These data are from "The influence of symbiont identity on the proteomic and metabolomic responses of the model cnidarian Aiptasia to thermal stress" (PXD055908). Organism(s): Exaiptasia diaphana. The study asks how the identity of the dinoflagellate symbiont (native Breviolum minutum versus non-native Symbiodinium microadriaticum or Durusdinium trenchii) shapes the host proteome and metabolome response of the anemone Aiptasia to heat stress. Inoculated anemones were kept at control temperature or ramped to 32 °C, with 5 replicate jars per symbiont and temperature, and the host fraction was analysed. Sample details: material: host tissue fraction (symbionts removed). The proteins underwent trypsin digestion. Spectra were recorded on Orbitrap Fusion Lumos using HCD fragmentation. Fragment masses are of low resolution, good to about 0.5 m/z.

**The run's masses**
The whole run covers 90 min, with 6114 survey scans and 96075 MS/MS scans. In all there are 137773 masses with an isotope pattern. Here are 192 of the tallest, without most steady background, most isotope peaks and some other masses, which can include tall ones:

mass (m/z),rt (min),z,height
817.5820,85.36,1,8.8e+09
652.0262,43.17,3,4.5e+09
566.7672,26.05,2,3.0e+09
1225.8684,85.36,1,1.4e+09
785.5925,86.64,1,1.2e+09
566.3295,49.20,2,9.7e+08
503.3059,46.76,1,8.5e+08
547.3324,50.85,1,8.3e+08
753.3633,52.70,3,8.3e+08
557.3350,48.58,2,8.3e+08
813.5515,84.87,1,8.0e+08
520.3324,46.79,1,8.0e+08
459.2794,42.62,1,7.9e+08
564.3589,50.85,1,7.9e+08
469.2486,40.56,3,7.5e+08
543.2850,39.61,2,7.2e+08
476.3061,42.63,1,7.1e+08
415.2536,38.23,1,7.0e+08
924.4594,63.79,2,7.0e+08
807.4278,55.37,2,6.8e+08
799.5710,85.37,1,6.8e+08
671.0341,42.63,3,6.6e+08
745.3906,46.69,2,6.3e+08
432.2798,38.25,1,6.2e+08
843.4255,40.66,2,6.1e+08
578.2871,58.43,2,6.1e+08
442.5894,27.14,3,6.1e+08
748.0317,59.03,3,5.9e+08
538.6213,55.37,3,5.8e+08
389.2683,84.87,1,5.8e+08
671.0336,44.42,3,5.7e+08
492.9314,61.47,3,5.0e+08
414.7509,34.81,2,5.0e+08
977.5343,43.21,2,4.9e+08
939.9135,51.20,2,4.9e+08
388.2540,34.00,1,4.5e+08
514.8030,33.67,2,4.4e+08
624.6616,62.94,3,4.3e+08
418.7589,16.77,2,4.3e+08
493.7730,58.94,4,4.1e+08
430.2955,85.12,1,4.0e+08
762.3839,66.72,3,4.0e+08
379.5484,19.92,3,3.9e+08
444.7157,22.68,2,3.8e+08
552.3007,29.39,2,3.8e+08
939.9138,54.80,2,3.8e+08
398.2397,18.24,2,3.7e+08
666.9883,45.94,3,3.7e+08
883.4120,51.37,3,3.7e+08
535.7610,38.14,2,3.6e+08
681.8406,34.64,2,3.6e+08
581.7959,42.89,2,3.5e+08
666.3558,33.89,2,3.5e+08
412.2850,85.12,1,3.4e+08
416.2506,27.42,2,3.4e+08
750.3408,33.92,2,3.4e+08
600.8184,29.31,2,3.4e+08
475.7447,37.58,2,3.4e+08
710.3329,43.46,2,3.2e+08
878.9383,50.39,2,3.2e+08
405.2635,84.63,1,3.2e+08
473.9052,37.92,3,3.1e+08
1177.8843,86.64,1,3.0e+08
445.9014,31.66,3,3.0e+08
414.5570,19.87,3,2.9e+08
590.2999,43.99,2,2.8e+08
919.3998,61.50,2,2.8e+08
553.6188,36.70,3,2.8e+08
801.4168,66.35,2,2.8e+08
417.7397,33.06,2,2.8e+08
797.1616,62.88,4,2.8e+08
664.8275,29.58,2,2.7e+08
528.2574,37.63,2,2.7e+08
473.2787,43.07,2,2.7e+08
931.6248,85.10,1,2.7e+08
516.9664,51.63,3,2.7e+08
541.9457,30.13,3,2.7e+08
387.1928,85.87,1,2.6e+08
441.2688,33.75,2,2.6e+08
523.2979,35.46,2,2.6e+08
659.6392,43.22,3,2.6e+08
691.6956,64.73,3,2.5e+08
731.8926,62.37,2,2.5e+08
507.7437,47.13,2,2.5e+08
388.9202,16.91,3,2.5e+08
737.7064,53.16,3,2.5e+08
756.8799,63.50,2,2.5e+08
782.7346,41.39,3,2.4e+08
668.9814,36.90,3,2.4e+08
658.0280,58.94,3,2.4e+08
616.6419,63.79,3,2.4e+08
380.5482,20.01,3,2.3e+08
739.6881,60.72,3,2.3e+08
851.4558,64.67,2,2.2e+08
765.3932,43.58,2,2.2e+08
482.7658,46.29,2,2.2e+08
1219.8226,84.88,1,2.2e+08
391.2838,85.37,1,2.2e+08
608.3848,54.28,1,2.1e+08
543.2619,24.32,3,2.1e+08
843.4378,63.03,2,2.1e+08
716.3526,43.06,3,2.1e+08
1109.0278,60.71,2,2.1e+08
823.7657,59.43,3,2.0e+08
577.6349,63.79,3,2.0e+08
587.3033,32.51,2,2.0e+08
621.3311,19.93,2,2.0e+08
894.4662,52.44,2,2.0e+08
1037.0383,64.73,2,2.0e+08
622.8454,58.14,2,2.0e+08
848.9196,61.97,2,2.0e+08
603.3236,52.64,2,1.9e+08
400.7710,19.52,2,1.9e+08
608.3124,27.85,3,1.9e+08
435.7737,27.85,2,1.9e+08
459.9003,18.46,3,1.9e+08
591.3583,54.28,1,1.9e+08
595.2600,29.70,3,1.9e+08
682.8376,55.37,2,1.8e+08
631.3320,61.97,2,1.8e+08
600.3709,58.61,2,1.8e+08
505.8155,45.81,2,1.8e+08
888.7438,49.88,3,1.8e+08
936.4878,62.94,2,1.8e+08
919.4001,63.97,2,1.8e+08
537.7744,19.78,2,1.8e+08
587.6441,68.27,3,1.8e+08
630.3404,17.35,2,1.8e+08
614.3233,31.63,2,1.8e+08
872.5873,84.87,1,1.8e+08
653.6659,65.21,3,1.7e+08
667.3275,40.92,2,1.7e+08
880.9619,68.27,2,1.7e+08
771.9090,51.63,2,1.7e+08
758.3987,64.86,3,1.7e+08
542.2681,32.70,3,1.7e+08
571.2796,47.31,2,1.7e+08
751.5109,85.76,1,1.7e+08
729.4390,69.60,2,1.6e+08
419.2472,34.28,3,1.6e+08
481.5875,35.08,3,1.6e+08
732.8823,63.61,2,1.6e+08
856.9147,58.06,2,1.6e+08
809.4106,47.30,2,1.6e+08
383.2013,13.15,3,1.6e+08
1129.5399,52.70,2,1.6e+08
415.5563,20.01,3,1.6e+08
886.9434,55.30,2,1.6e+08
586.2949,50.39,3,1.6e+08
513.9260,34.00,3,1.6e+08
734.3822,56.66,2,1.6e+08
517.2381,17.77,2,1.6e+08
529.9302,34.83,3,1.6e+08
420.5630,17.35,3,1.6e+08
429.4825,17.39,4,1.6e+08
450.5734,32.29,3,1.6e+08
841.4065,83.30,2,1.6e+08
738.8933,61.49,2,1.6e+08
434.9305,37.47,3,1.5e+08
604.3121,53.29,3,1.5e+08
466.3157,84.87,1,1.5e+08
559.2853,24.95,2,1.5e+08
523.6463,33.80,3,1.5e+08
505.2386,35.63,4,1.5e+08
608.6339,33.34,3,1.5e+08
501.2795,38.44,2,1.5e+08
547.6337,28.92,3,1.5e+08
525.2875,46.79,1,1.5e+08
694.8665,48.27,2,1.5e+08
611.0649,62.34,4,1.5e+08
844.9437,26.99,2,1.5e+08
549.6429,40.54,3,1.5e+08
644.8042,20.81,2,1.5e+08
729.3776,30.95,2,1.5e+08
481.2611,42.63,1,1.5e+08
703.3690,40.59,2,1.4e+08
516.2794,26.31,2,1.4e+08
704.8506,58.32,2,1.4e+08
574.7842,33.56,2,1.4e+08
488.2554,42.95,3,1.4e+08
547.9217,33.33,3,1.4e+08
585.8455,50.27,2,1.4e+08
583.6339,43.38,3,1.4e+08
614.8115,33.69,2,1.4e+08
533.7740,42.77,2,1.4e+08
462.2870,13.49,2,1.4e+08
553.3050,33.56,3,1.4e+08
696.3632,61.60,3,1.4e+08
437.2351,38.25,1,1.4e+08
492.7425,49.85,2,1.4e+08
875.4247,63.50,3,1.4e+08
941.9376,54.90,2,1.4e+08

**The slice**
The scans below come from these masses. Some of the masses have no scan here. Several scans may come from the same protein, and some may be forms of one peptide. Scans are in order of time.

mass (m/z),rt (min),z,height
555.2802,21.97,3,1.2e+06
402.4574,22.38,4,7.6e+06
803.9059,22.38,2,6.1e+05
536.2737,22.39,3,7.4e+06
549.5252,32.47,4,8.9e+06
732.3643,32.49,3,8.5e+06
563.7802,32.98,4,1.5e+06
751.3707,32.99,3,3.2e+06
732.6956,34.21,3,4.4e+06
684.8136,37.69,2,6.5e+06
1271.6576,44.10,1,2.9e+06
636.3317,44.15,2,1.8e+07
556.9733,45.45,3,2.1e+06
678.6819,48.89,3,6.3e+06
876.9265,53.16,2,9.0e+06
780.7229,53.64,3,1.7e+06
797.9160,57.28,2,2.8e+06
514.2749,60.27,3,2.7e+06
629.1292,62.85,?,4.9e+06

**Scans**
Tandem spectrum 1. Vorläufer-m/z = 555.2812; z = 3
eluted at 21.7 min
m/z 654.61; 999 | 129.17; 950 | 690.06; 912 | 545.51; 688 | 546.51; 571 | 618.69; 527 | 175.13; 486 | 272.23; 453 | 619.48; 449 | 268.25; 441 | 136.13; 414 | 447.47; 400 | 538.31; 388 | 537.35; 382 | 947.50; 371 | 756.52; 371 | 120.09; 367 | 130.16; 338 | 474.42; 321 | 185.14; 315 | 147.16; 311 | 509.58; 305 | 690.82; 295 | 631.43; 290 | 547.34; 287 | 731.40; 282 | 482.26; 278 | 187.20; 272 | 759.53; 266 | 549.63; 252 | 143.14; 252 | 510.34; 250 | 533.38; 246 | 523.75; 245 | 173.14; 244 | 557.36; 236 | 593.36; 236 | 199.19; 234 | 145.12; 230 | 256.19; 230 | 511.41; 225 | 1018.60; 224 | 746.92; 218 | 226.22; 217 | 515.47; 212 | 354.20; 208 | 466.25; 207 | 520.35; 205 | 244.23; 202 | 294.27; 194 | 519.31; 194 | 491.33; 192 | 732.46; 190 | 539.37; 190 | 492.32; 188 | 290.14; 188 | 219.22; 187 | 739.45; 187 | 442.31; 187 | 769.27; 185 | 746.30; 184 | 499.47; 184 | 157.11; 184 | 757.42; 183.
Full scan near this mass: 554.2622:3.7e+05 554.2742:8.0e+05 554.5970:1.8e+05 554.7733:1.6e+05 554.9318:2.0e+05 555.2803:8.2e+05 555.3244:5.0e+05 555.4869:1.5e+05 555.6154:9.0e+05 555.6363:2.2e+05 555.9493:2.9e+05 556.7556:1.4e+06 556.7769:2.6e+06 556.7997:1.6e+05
Annotation:
ion	m/z
y1 +R	175.13
y2 +P	272.23
y3 +H(cam)	466.25
y4 +A	537.35
y6 +GH	731.40
y8 +SE	947.50
y8 2+	474.42
y9 +A	1018.60
y9 2+	509.58
y10 2+ +A	545.51
y11 2+ +F	618.69
y12 2+ +A	654.61
y13 2+ +A	690.06
y14 2+ +I	746.30
b2 +AT	173.14
y1-H2O	157.11
y4-H2O	519.31
y4-NH3	520.35
b3-H2O	268.25
b6-H2O	557.36
a2	145.12
precursor-H2O 3+	549.63
imm F	120.09
Best hit: ATIAAFAASEGHAH(cam)PR
Confidence in the match: 0.90
Not ruled out: -
Protein: Protein lin-7 homolog (A0A913Y0U6)

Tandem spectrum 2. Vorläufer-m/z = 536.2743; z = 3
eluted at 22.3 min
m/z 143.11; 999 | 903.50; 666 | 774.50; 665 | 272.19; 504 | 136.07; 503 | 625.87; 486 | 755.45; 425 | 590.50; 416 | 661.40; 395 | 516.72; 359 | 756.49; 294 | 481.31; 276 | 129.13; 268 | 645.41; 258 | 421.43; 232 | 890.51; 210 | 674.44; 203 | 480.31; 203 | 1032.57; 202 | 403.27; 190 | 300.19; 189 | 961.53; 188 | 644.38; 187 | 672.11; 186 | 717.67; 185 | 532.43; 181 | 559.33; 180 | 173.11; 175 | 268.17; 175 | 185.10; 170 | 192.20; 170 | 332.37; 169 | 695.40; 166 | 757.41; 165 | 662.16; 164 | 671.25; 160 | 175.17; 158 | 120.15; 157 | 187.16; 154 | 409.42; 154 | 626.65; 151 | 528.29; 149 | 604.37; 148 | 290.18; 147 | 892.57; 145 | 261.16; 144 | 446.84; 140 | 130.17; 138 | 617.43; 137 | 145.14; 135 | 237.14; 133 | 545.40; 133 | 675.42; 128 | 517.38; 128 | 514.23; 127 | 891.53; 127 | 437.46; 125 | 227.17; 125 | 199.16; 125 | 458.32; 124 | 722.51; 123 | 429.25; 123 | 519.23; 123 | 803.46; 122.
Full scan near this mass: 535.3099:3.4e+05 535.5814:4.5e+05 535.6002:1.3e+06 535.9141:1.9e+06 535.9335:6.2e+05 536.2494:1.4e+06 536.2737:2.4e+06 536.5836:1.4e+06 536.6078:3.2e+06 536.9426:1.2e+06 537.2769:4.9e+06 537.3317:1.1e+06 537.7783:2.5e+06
Compared with scan 1, the neutral mass is about 57.02 Da lighter. Shared peaks include that scan's b2, y1 and y2. Moved by the same mass: that scan's y3 to 409.42, y4 to 480.31, y6 to 674.44, y8 to 890.51, y9 to 961.53.
Annotation:
ion	m/z
y1 +R	175.17
y2 +P	272.19
y3 +H	409.42
y4 +A	480.31
y5 +H	617.43
y6 +G	674.44
y7 +E	803.46
y8 +S	890.51
y9 +A	961.53
y9 2+	481.31
y10 +A	1032.57
y10 2+	516.72
y11 2+ +F	590.50
y12 2+ +A	625.87
y13 2+ +A	661.40
b2 +AT	173.11
b10-H2O 2+	458.32
a2	145.14
imm F	120.15
y8 M+1	891.53
Best hit: ATIAAFAASEGHAHPR
Confidence in the match: 0.99
Not ruled out: -
Protein: Protein lin-7 homolog (A0A913Y0U6)

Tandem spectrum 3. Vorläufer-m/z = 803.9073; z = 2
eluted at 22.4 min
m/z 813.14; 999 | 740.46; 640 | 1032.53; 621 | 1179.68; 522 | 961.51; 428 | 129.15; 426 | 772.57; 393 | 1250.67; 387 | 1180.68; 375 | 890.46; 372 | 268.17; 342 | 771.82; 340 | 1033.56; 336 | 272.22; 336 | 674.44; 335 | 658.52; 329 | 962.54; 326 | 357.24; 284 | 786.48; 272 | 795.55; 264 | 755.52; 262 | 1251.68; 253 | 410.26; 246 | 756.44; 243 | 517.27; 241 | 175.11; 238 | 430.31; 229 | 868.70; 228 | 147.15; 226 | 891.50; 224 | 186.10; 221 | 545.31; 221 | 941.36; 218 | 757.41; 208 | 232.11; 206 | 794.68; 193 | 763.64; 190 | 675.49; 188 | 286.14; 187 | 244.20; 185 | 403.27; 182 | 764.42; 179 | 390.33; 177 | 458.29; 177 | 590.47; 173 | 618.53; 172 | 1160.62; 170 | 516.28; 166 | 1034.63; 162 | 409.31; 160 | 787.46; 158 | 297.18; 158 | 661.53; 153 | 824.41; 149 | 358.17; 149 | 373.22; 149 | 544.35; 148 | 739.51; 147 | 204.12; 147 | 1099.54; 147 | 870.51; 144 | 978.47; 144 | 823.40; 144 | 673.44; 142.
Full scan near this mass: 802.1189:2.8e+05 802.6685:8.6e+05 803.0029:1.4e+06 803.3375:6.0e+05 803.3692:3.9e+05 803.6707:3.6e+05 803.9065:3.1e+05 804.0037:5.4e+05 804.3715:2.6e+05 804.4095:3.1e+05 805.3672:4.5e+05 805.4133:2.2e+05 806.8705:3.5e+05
Same neutral mass as scan 2, at another charge and at about the same time. The peaks in common include that scan's y2, y3, y6, y8, y9, y10, y11 2+ and y13 2+.
Annotation:
ion	m/z
y1 +R	175.11
y2 +P	272.22
y3 +H	409.31
y6 +GHA	674.44
y8 +SE	890.46
y9 +A	961.51
y10 +A	1032.53
y11 +F	1179.68
y11 2+	590.47
y12 +A	1250.67
y13 2+ +A	661.53
b3 +ATI	286.14
b4 +A	357.24
b3-H2O	268.17
b5-H2O	410.26
b9-H2O	786.48
y6 M+1	675.49
b9-H2O M+1	787.46
y8 M+1	891.50
y9 M+1	962.54
y10 M+1	1033.56
y11 M+1	1180.68
y12 M+1	1251.68
Best hit: ATIAAFAASEGHAHPR
Confidence in the match: 0.99
Not ruled out: -
Protein: Protein lin-7 homolog (A0A913Y0U6)

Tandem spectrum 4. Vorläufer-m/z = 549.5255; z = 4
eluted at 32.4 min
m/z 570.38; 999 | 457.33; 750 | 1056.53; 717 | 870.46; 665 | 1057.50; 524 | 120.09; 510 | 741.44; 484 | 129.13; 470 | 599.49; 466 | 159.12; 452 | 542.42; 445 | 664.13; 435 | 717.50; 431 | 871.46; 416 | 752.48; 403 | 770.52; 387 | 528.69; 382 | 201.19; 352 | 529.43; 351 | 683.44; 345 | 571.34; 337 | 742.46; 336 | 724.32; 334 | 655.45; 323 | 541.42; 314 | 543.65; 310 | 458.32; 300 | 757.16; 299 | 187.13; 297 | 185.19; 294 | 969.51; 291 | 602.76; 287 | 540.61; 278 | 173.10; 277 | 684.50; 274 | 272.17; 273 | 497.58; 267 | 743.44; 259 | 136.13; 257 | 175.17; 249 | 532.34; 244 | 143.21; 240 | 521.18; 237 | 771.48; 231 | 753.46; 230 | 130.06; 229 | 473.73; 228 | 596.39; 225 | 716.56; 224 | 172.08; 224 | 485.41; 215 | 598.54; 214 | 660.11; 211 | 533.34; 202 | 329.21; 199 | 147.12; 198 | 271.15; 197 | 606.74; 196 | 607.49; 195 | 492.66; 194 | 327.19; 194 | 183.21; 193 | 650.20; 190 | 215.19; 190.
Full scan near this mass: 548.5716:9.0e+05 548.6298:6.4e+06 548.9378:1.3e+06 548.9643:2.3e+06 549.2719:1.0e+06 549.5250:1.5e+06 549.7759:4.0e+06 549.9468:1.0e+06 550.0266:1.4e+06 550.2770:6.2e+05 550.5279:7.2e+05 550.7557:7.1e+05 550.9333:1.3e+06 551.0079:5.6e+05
Annotation:
ion	m/z
y1 +R	175.17
y6	741.44
y7 +E	870.46
y8 +V	969.51
y8 2+	485.41
y9 +S	1056.53
y11 2+ +GV	606.74
y12 2+ +N	664.13
y14 2+ +SV	757.16
b3 +RGD	329.21
b4 +Q	457.33
b6 +LL	683.44
b7 +S	770.52
b10 2+ +VNG	521.18
b7-H2O	752.48
a1	129.13
b5 or b11 2+	570.38
b4 M+1	458.32
b7 M+1	771.48
y7 M+1	871.46
y9 M+1	1057.50
Best hit: RGDQLLSVNGVSVEGENHER
Confidence in the match: 0.99
Not ruled out: -
Protein: Protein lin-7 homolog (A0A913Y0U6)

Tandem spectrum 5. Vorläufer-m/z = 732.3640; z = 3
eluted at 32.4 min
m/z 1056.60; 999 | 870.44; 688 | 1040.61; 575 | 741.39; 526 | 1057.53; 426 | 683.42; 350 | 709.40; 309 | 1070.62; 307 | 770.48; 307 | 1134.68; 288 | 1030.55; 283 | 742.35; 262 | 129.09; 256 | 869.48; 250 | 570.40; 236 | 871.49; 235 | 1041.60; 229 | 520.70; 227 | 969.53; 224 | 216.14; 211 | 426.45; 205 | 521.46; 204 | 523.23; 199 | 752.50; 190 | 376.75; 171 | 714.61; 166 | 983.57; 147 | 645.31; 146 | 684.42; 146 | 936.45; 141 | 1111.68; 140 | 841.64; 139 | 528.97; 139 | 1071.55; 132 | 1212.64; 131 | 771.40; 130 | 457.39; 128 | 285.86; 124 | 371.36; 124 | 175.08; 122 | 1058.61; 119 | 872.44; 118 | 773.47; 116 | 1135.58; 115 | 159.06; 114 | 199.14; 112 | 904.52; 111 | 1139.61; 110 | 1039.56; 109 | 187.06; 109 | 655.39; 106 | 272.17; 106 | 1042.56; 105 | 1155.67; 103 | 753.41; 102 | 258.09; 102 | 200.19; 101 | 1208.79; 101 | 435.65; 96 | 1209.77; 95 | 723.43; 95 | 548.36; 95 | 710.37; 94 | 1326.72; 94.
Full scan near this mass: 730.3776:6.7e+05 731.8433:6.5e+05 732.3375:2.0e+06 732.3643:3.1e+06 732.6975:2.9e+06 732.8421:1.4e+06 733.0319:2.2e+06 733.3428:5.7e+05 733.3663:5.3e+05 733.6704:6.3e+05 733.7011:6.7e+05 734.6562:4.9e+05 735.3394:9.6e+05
Same neutral mass as scan 4, in a different charge state and at about the same time. Shared peaks include scan 4's b6, b7, b10 2+, y1, y6, y7, y8 and y9.
Annotation:
ion	m/z
y1 +R	175.08
y6	741.39
y6 2+	371.36
y7 +E	870.44
y8 +V	969.53
y9 +S	1056.60
y9 2+	528.97
y10 +V	1155.67
y11 +G	1212.64
y12 +N	1326.72
b4	457.39
b5 2+ +L	285.86
b6 +L	683.42
b7 +S	770.48
b9 +VN	983.57
b10 +G	1040.61
b10 2+	520.70
b11 +V	1139.61
b7-H2O	752.50
a1	129.09
b8 2+ or y7 2+	435.65
b5 or b11 2+	570.40
y6 M+1	742.35
b7 M+1	771.40
y7 M+1	871.49
b10 M+1	1041.60
y9 M+1	1057.53
Best hit: RGDQLLSVNGVSVEGENHER
Confidence in the match: 0.99
Not ruled out: -
Protein: Protein lin-7 homolog (A0A913Y0U6)

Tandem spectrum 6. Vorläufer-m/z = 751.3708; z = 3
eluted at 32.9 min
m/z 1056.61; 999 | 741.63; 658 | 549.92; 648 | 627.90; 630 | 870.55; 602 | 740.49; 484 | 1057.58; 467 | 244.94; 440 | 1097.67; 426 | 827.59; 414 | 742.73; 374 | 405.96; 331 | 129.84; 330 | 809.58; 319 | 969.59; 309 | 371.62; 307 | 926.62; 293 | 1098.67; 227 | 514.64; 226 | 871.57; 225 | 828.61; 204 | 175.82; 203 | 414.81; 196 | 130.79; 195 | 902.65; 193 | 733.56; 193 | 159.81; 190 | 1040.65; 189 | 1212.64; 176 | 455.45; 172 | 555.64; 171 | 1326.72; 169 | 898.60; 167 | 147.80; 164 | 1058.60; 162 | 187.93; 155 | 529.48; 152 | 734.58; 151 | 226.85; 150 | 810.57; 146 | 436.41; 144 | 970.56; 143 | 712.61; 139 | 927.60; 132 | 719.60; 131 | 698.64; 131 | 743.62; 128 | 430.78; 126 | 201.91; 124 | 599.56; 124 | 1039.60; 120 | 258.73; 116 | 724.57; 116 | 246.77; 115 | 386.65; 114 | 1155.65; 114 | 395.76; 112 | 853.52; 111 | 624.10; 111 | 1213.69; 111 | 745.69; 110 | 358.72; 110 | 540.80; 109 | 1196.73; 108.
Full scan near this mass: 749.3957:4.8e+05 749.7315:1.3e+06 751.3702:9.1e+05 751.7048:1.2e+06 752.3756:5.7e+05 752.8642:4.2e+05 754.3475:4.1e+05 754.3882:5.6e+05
Annotation:
ion	m/z
y6	741.63
y7 +E	870.55
y8 +V	969.59
y9 +S	1056.61
y10 +V	1155.65
y11 +G	1212.64
y12 +N	1326.72
b6	740.49
b7 +S	827.59
b8 +V	926.62
b9 +N	1040.65
b10 +G	1097.67
b11 +V	1196.73
y7-NH3	853.52
b7-H2O	809.58
b19 2+ or y9-NH3	1039.60
precursor-H2O 3+	745.69
y6 M+1	742.73
b7 M+1	828.61
y7 M+1	871.57
b8 M+1	927.60
y8 M+1	970.56
y9 M+1	1057.58
b10 M+1	1098.67
y11 M+1	1213.69
Best hit: (cam)-RGDQLLSVNGVSVEGENHER
Confidence in the match: 0.45
Not ruled out: RGD(cam)QLLSVNGVSVEGENHER - 0.15
Protein: Protein lin-7 homolog (A0A913Y0U6), if the peptide is right

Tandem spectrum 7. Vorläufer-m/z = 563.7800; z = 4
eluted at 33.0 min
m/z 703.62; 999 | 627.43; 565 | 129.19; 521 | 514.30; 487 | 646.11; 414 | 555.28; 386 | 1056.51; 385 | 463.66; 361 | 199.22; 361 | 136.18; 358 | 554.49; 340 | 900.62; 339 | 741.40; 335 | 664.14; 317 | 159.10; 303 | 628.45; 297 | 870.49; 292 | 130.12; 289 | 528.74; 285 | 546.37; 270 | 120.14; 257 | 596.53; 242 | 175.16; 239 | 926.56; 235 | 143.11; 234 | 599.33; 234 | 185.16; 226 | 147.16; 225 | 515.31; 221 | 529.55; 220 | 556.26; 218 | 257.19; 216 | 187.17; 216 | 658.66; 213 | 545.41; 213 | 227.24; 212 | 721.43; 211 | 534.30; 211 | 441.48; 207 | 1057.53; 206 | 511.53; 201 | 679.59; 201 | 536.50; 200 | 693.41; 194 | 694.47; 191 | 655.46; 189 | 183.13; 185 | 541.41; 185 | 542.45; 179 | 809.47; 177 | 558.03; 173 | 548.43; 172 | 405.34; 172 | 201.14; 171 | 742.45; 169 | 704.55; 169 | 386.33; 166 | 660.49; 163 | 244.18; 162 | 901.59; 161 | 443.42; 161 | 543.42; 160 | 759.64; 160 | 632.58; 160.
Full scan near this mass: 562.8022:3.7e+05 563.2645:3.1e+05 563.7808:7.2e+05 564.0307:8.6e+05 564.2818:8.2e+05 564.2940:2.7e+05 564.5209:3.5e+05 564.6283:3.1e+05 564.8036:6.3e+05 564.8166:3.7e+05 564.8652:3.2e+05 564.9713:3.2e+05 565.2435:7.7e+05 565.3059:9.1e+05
Relative to scan 4, this peptide measures about 57.02 Da heavier. The peaks in common include scan 4's y1, y6, y9 and y12 2+. Shifted by that mass: that scan's b3 to 386.33, b4 to 514.30.
Annotation:
ion	m/z
y1 +R	175.16
y4 +NHE	555.28
y6 +GE	741.40
y9 +SVE	1056.51
y9 2+	528.74
y12 2+ +NGV	664.14
b2 2+ +(cam)-RG	136.18
b3 +D	386.33
b4 +Q	514.30
b5 +L	627.43
b8 +LSV	926.56
b8 2+	463.66
b7-H2O	809.47
b4 M+1	515.31
b5 M+1	628.45
y6 M+1	742.45
y9 M+1	1057.53
Best hit: (cam)-RGDQLLSVNGVSVEGENHER
Confidence in the match: 0.70
Not ruled out: -
Protein: Protein lin-7 homolog (A0A913Y0U6), if the peptide is right

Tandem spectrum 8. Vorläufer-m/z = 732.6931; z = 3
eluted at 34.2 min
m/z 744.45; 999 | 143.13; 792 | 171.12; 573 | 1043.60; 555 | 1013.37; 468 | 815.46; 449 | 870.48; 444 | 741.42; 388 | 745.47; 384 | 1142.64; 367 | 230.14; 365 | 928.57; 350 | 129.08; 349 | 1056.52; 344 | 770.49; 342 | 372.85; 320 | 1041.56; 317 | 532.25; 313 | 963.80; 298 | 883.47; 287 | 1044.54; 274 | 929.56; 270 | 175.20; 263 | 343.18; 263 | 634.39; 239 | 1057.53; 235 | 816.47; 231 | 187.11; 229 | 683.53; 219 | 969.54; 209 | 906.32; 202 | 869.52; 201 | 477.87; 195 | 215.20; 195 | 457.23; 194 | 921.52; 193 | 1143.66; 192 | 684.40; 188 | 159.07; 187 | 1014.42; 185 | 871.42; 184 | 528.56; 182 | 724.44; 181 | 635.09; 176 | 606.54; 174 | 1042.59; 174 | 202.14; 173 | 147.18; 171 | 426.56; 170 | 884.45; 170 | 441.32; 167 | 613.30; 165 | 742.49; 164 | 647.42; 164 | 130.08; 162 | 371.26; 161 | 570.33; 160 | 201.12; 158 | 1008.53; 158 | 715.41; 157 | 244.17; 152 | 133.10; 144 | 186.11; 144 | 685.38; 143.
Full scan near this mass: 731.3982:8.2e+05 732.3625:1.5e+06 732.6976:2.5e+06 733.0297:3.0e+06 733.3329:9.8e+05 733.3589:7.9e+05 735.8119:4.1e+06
Compared with scan 4, this peptide measures about 0.98 Da heavier. The peaks in common include scan 4's b4, b6, b7, y1, y6, y7, y8 and y9.
Annotation:
ion	m/z
y1 +R	175.20
y3 +HE	441.32
y5 +EN	684.40
y6 +G	741.42
y6 2+	371.26
y7 +E	870.48
y8 +V	969.54
y9 +S	1056.52
b4	457.23
b5 +L	570.33
b6 +L	683.53
b7 +S	770.49
b8 +V	869.52
b10 +N(deam)G	1041.56
a1	129.08
a2	186.11
y6 M+1	742.49
y7 M+1	871.42
b10 M+1	1042.59
y9 M+1	1057.53
Best hit: RGDQLLSVN(deam)GVSVEGENHER
Confidence in the match: 0.98
Not ruled out: -
Protein: Protein lin-7 homolog (A0A913Y0U6)

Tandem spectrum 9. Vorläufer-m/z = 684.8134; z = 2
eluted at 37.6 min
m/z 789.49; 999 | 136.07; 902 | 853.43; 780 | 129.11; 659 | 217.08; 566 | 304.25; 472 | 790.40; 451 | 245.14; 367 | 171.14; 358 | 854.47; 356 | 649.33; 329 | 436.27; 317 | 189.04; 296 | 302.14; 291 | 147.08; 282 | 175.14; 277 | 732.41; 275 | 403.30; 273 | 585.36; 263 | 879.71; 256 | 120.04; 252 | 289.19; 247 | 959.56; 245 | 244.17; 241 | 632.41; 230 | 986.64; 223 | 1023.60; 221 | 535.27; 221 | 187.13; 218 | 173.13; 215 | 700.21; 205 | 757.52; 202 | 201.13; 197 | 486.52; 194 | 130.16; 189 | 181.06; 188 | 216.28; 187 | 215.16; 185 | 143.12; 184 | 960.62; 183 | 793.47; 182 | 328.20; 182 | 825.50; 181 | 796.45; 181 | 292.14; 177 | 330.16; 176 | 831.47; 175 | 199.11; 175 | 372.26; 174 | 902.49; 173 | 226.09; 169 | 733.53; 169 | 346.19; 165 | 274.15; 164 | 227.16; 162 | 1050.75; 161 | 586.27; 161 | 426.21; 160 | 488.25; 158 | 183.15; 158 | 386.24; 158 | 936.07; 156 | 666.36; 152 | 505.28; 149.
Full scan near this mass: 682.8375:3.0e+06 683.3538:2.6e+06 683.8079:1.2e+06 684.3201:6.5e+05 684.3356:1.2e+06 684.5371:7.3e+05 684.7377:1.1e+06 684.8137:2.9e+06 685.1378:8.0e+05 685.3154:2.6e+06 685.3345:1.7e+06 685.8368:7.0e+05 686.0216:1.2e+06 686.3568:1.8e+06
Annotation:
ion	m/z
y1 +R	175.14
y3 +GG	289.19
y4 +M(ox)	436.27
y5 +V	535.27
y6 +N	649.33
y7 +F	796.45
y8 +G	853.43
y10 +GL	1023.60
b2 +TD	217.08
b3 +E	346.19
b4 +G	403.30
y2-NH3	215.16
b2-H2O	199.11
b3-H2O	328.20
a2	189.04
a5	488.25
imm F	120.04
y8 M+1	854.47
Best hit: TDEGLGFNVM(ox)GGR
Confidence in the match: 0.99
Not ruled out: -
Protein: Protein lin-7 homolog (A0A913Y0U6)

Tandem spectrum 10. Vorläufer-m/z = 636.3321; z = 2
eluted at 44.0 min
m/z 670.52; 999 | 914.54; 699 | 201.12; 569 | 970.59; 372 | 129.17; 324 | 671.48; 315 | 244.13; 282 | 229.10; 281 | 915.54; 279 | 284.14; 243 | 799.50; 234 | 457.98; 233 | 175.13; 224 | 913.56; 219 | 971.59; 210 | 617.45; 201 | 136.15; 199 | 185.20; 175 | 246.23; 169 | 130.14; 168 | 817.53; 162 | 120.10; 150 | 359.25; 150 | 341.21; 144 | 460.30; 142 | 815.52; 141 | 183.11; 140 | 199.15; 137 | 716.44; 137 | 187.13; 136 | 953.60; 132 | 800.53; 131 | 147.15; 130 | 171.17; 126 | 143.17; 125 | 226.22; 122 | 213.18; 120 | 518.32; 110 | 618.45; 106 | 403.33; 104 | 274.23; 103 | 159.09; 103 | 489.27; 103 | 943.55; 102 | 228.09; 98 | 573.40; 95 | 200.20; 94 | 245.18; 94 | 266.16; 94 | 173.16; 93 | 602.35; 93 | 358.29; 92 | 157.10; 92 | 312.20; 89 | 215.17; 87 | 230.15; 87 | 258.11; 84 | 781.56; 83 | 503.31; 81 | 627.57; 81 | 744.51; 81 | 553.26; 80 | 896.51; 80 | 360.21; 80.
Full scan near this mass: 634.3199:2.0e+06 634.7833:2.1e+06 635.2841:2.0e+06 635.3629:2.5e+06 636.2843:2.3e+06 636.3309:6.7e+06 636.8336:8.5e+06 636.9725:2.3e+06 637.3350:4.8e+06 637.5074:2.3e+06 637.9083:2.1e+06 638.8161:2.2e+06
Annotation:
ion	m/z
y1 +R	175.13
y2 +A	246.23
y4 +TL	460.30
y5 +L	573.40
y6 +P	670.52
y7 +E	799.50
y8 +N	913.56
y9 +G	970.59
b2 +(ac)-AS	201.12
b6	602.35
b2-H2O	183.11
b3-H2O	284.14
b4-H2O	341.21
a2	173.16
a3	274.23
y3 or b4	359.25
y8-NH3 or b9-NH3	896.51
precursor-H2O 2+	627.57
y6 M+1	671.48
y7 M+1	800.53
y9 M+1	971.59
Best hit: (ac)-ASTGNEPLTLAR
Confidence in the match: 0.99
Not ruled out: -
Protein: Protein lin-7 homolog (A0A913Y0U6)

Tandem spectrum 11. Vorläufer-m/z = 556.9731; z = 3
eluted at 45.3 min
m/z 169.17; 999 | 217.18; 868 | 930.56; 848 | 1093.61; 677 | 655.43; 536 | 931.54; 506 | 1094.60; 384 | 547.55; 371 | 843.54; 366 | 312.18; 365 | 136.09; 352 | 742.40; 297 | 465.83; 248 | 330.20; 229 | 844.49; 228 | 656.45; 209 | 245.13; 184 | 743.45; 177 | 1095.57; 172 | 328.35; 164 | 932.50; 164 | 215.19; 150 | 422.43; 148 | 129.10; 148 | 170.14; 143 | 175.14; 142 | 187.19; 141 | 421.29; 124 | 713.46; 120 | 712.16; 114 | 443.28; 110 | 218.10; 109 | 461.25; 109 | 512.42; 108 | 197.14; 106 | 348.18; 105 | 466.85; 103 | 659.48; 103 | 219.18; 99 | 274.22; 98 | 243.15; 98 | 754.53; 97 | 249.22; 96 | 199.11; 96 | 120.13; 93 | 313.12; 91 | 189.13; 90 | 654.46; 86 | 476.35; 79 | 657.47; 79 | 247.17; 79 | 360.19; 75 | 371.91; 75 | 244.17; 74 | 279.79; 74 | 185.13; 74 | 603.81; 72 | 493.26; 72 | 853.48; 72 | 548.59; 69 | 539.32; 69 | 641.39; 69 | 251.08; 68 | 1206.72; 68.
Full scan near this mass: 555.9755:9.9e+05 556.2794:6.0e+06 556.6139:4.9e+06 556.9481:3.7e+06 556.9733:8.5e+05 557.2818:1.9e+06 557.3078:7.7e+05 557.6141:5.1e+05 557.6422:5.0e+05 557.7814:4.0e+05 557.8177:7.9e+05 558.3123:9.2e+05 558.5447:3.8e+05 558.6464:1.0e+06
Annotation:
ion	m/z
y1 +R	175.14
y4 +HSL	512.42
y5 +E	641.39
y6 +L	754.53
y7 +V	853.48
y12 2+	713.46
b5	539.32
imm Y	136.09
Best hit: KDPVVNYVLEHSLR
Confidence in the match: 0.98
Not ruled out: -
Protein: Caffeoyl-CoA O-methyltransferase (A0A913XWG8)

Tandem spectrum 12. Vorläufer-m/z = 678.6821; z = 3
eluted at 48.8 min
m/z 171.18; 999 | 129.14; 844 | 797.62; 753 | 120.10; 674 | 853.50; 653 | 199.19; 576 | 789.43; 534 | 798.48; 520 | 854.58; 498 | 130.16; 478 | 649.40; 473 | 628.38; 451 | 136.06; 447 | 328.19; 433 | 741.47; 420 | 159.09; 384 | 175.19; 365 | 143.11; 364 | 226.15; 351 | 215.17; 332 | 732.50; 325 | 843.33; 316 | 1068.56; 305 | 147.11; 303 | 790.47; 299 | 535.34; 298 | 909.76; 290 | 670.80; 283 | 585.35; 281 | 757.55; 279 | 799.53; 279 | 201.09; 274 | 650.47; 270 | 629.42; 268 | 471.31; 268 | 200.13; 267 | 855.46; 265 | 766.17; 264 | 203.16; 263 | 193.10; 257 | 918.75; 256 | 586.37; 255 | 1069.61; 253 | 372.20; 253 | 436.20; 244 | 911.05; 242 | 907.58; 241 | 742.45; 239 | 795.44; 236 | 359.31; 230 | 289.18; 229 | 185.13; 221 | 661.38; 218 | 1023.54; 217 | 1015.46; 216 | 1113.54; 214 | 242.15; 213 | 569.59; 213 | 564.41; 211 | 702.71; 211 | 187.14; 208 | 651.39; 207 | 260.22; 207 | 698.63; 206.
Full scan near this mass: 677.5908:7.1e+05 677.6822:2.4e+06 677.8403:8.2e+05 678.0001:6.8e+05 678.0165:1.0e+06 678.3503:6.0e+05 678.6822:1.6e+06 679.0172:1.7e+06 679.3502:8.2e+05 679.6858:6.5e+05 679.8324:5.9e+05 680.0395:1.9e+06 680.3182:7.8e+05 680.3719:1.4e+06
Relative to scan 9, the neutral mass is about 665.41 Da heavier. The peaks in common include scan 9's y1, y3, y4, y5, y6, y8 and y10. Shifted by that mass: scan 9's b4 to 1068.56 (b10 here).
Annotation:
ion	m/z
y1 +R	175.19
y3 +GG	289.18
y4 +M(ox)	436.20
y5 +V	535.34
y6 +N	649.40
y8 +GF	853.50
y10 +GL	1023.54
y15 2+	797.62
y17 2+ +EL	918.75
b2 +VV	199.19
b3 +E	328.19
b10	1068.56
y2-NH3	215.17
b14-H2O 2+	741.47
a2	171.18
imm F	120.10
b10 M+1	1069.61
Best hit: VVELPKTDEGLGFNVM(ox)GGR
Confidence in the match: 0.99
Not ruled out: -
Protein: Protein lin-7 homolog (A0A913Y0U6)

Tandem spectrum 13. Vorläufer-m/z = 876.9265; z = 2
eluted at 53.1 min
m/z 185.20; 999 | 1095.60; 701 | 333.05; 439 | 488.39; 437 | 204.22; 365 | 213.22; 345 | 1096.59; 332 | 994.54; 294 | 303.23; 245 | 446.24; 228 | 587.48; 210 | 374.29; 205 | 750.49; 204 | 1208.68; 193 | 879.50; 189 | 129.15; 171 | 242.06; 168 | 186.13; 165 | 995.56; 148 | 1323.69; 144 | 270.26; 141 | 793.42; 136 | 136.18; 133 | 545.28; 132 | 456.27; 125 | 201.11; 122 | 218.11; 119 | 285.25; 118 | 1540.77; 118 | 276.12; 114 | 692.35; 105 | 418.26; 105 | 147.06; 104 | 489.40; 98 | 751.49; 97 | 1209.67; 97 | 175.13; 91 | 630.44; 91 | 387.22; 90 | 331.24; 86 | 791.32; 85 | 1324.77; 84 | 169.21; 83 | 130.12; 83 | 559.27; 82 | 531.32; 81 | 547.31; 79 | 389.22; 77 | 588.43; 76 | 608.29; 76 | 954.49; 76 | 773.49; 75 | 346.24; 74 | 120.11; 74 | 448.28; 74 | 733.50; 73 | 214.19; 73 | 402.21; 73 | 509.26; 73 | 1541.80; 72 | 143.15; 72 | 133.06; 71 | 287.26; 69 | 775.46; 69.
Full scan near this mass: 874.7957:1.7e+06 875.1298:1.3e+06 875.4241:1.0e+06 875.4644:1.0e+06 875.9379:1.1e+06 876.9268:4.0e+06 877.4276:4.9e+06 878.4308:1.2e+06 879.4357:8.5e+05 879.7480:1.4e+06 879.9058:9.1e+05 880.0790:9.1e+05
Annotation:
ion	m/z
y1 +K	147.06
y2 +G	204.22
y3 +V	303.23
y4 +A	374.29
y5 +N	488.39
y6 +V	587.48
y7 +Y	750.49
y8 +E	879.50
y9 +D	994.54
y10 +T	1095.60
y11 +I	1208.68
y12 +D	1323.69
y14 +GC(cam)	1540.77
b2 +VI	213.22
b3 +G	270.26
b5 +C(cam)D	545.28
y1-H2O	129.15
y3-H2O	285.25
a2	185.20
a4	402.21
a6	630.44
imm Y	136.18
y5 M+1	489.40
y6 M+1	588.43
y7 M+1	751.49
y9 M+1	995.56
y10 M+1	1096.59
y11 M+1	1209.67
y12 M+1	1324.77
y14 M+1	1541.80
Best hit: VIGC(cam)DITDEYVNAVGK
Confidence in the match: 0.99
Not ruled out: -
Protein: Caffeoyl-CoA O-methyltransferase (A0A913XWG8)

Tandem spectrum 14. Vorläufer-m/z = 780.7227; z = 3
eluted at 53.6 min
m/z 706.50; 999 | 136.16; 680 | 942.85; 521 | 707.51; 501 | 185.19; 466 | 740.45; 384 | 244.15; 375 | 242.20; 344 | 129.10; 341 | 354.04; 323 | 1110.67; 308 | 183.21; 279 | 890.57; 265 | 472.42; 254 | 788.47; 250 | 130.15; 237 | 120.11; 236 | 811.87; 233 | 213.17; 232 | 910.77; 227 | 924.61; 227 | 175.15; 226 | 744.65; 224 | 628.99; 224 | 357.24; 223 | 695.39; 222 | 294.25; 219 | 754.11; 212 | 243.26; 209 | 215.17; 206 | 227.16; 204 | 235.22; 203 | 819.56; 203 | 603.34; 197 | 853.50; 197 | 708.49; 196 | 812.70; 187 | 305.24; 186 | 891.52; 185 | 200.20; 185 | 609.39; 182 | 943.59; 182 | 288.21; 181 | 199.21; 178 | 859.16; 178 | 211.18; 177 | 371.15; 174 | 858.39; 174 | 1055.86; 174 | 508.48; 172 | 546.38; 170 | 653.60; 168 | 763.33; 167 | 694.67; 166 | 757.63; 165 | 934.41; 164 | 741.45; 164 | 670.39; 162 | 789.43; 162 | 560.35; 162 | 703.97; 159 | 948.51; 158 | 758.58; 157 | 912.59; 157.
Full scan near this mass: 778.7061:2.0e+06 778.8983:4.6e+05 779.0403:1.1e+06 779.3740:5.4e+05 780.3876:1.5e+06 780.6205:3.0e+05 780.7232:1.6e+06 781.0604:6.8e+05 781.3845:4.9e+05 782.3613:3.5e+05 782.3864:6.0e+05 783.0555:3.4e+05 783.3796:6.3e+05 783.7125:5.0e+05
Annotation:
ion	m/z
y5	603.34
y6 +H	740.45
y7 +I	853.50
y8 +A	924.61
y17 2+	942.85
y17 3+	628.99
b2 +VL	213.17
y1-H2O	129.10
a2	185.19
y3-H2O or y6 2+	371.15
y15 2+ or a8	858.39
y6 M+1	741.45
Best hit: VLQDPADM(ox)DAETLAIHTLNQK as its M+1 isotope
Confidence in the match: 0.85
Not ruled out: -
Protein: Caffeoyl-CoA O-methyltransferase (A0A913XWG8)

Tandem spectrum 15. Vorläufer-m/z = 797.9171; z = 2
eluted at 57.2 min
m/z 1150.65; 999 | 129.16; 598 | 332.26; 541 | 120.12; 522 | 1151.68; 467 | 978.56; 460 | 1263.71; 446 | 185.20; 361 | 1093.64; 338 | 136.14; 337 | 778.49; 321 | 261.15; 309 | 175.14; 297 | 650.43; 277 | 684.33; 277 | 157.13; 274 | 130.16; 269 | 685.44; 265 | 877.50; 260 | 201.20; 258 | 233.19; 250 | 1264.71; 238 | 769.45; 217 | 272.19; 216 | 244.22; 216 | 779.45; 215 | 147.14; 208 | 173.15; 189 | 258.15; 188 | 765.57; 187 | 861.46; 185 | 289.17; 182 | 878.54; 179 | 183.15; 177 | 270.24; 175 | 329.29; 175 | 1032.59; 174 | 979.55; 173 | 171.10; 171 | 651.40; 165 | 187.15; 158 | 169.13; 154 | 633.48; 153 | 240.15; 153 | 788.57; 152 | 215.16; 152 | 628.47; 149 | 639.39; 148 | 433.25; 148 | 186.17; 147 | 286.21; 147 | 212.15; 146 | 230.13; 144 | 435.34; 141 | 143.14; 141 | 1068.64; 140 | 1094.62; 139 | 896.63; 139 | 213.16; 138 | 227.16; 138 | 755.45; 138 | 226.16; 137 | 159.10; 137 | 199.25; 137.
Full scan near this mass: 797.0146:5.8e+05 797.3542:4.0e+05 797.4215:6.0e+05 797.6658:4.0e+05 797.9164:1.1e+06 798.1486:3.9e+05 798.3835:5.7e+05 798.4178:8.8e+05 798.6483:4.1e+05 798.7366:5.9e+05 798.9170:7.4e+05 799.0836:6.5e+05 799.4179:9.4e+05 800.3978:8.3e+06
Annotation:
ion	m/z
y1 +R	175.14
y3 +LF	435.34
y5 +SQ	650.43
y6 +Q	778.49
y7 +V	877.50
y8 +T	978.56
y9 +D	1093.64
y10 +G	1150.65
y11 +L	1263.71
b2 +AI	185.20
b3 +M(ox)	332.26
b10	1032.59
y1-H2O or a2	157.13
imm F	120.12
y7 M+1	878.54
y8 M+1	979.55
y9 M+1	1094.62
y10 M+1	1151.68
y11 M+1	1264.71
Best hit: AIM(ox)LGDTVQSQLFR
Confidence in the match: 0.99
Not ruled out: -
Protein: Caffeoyl-CoA O-methyltransferase (A0A913XWG8)

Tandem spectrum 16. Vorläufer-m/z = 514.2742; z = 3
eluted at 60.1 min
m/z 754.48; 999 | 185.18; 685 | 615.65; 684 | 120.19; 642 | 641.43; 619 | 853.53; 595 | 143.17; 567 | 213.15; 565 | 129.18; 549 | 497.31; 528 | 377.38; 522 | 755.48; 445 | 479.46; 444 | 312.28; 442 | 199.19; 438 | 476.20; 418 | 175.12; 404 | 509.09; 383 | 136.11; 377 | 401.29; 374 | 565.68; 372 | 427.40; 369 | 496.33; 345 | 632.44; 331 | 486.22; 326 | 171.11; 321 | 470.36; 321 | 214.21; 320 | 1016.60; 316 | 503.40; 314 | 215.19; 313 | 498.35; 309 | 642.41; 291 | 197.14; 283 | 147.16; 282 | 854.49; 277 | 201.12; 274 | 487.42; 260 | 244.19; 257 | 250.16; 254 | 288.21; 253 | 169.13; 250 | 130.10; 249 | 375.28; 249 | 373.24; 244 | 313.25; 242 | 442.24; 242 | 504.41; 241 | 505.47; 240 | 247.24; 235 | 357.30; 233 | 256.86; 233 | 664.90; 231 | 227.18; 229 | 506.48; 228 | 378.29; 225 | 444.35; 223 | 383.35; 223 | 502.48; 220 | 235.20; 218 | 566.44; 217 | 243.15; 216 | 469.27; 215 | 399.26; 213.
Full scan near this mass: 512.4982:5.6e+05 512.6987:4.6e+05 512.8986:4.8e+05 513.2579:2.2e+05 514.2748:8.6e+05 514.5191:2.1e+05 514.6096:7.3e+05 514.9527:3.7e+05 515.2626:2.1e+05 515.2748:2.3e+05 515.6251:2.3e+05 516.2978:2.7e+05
Against scan 11, this peptide measures about 128.10 Da lighter. Shared peaks include that scan's y1, y5, y6 and y7.
Annotation:
ion	m/z
y1 +R	175.12
y2 +L	288.21
y3 +S	375.28
y4 2+ +H	256.86
y5 +E	641.43
y6 +L	754.48
y7 +V	853.53
y7 2+	427.40
y8 +Y	1016.60
y8 2+	509.09
y9 2+ +N	565.68
y10 2+ +V	615.65
y11 2+ +V	664.90
y12 3+ +P	476.20
b2 +DP	213.15
b3 +V	312.28
y3-H2O	357.30
a2	185.18
imm Y	136.11
y5 M+1	642.41
y6 M+1	755.48
y7 M+1	854.49
Best hit: DPVVNYVLEHSLR
Confidence in the match: 0.99
Not ruled out: -
Protein: Caffeoyl-CoA O-methyltransferase (A0A913XWG8)

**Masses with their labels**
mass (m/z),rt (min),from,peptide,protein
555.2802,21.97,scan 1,ATIAAFAASEGHAH(cam)PR,Protein lin-7 homolog (A0A913Y0U6)
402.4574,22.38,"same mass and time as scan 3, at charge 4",ATIAAFAASEGHAHPR,Protein lin-7 homolog (A0A913Y0U6)
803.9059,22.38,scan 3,ATIAAFAASEGHAHPR,Protein lin-7 homolog (A0A913Y0U6)
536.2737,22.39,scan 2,ATIAAFAASEGHAHPR,Protein lin-7 homolog (A0A913Y0U6)
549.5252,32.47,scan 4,RGDQLLSVNGVSVEGENHER,Protein lin-7 homolog (A0A913Y0U6)
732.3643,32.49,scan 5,RGDQLLSVNGVSVEGENHER,Protein lin-7 homolog (A0A913Y0U6)
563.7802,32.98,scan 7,(cam)-RGDQLLSVNGVSVEGENHER (uncertain),"Protein lin-7 homolog (A0A913Y0U6), if the peptide is right"
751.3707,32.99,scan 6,(cam)-RGDQLLSVNGVSVEGENHER (only a guess),"Protein lin-7 homolog (A0A913Y0U6), if the peptide is right"
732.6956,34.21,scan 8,RGDQLLSVN(deam)GVSVEGENHER,Protein lin-7 homolog (A0A913Y0U6)
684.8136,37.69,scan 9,TDEGLGFNVM(ox)GGR,Protein lin-7 homolog (A0A913Y0U6)
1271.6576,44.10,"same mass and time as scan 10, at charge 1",(ac)-ASTGNEPLTLAR,Protein lin-7 homolog (A0A913Y0U6)
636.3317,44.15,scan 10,(ac)-ASTGNEPLTLAR,Protein lin-7 homolog (A0A913Y0U6)
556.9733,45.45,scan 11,KDPVVNYVLEHSLR,Caffeoyl-CoA O-methyltransferase (A0A913XWG8)
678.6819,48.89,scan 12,VVELPKTDEGLGFNVM(ox)GGR,Protein lin-7 homolog (A0A913Y0U6)
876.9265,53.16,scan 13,VIGC(cam)DITDEYVNAVGK,Caffeoyl-CoA O-methyltransferase (A0A913XWG8)
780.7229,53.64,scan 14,VLQDPADM(ox)DAETLAIHTLNQK as its M+1 isotope,Caffeoyl-CoA O-methyltransferase (A0A913XWG8)
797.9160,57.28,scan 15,AIM(ox)LGDTVQSQLFR,Caffeoyl-CoA O-methyltransferase (A0A913XWG8)
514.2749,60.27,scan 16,DPVVNYVLEHSLR,Caffeoyl-CoA O-methyltransferase (A0A913XWG8)
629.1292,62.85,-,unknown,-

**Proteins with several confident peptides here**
- Scans 1, 2, 3, 4, 5, 8, 9, 10 and 12: 5 peptides of Protein lin-7 homolog (A0A913Y0U6). These scans cover residues 2-13, 78-112 and 137-156 of its 195 residues. Scans 6 and 7 may belong here too.
- Scans 11, 13, 14, 15 and 16: 5 peptides of Caffeoyl-CoA O-methyltransferase (A0A913XWG8). These scans cover residues 19-32, 51-64, 99-114 and 189-209 of its 233 residues.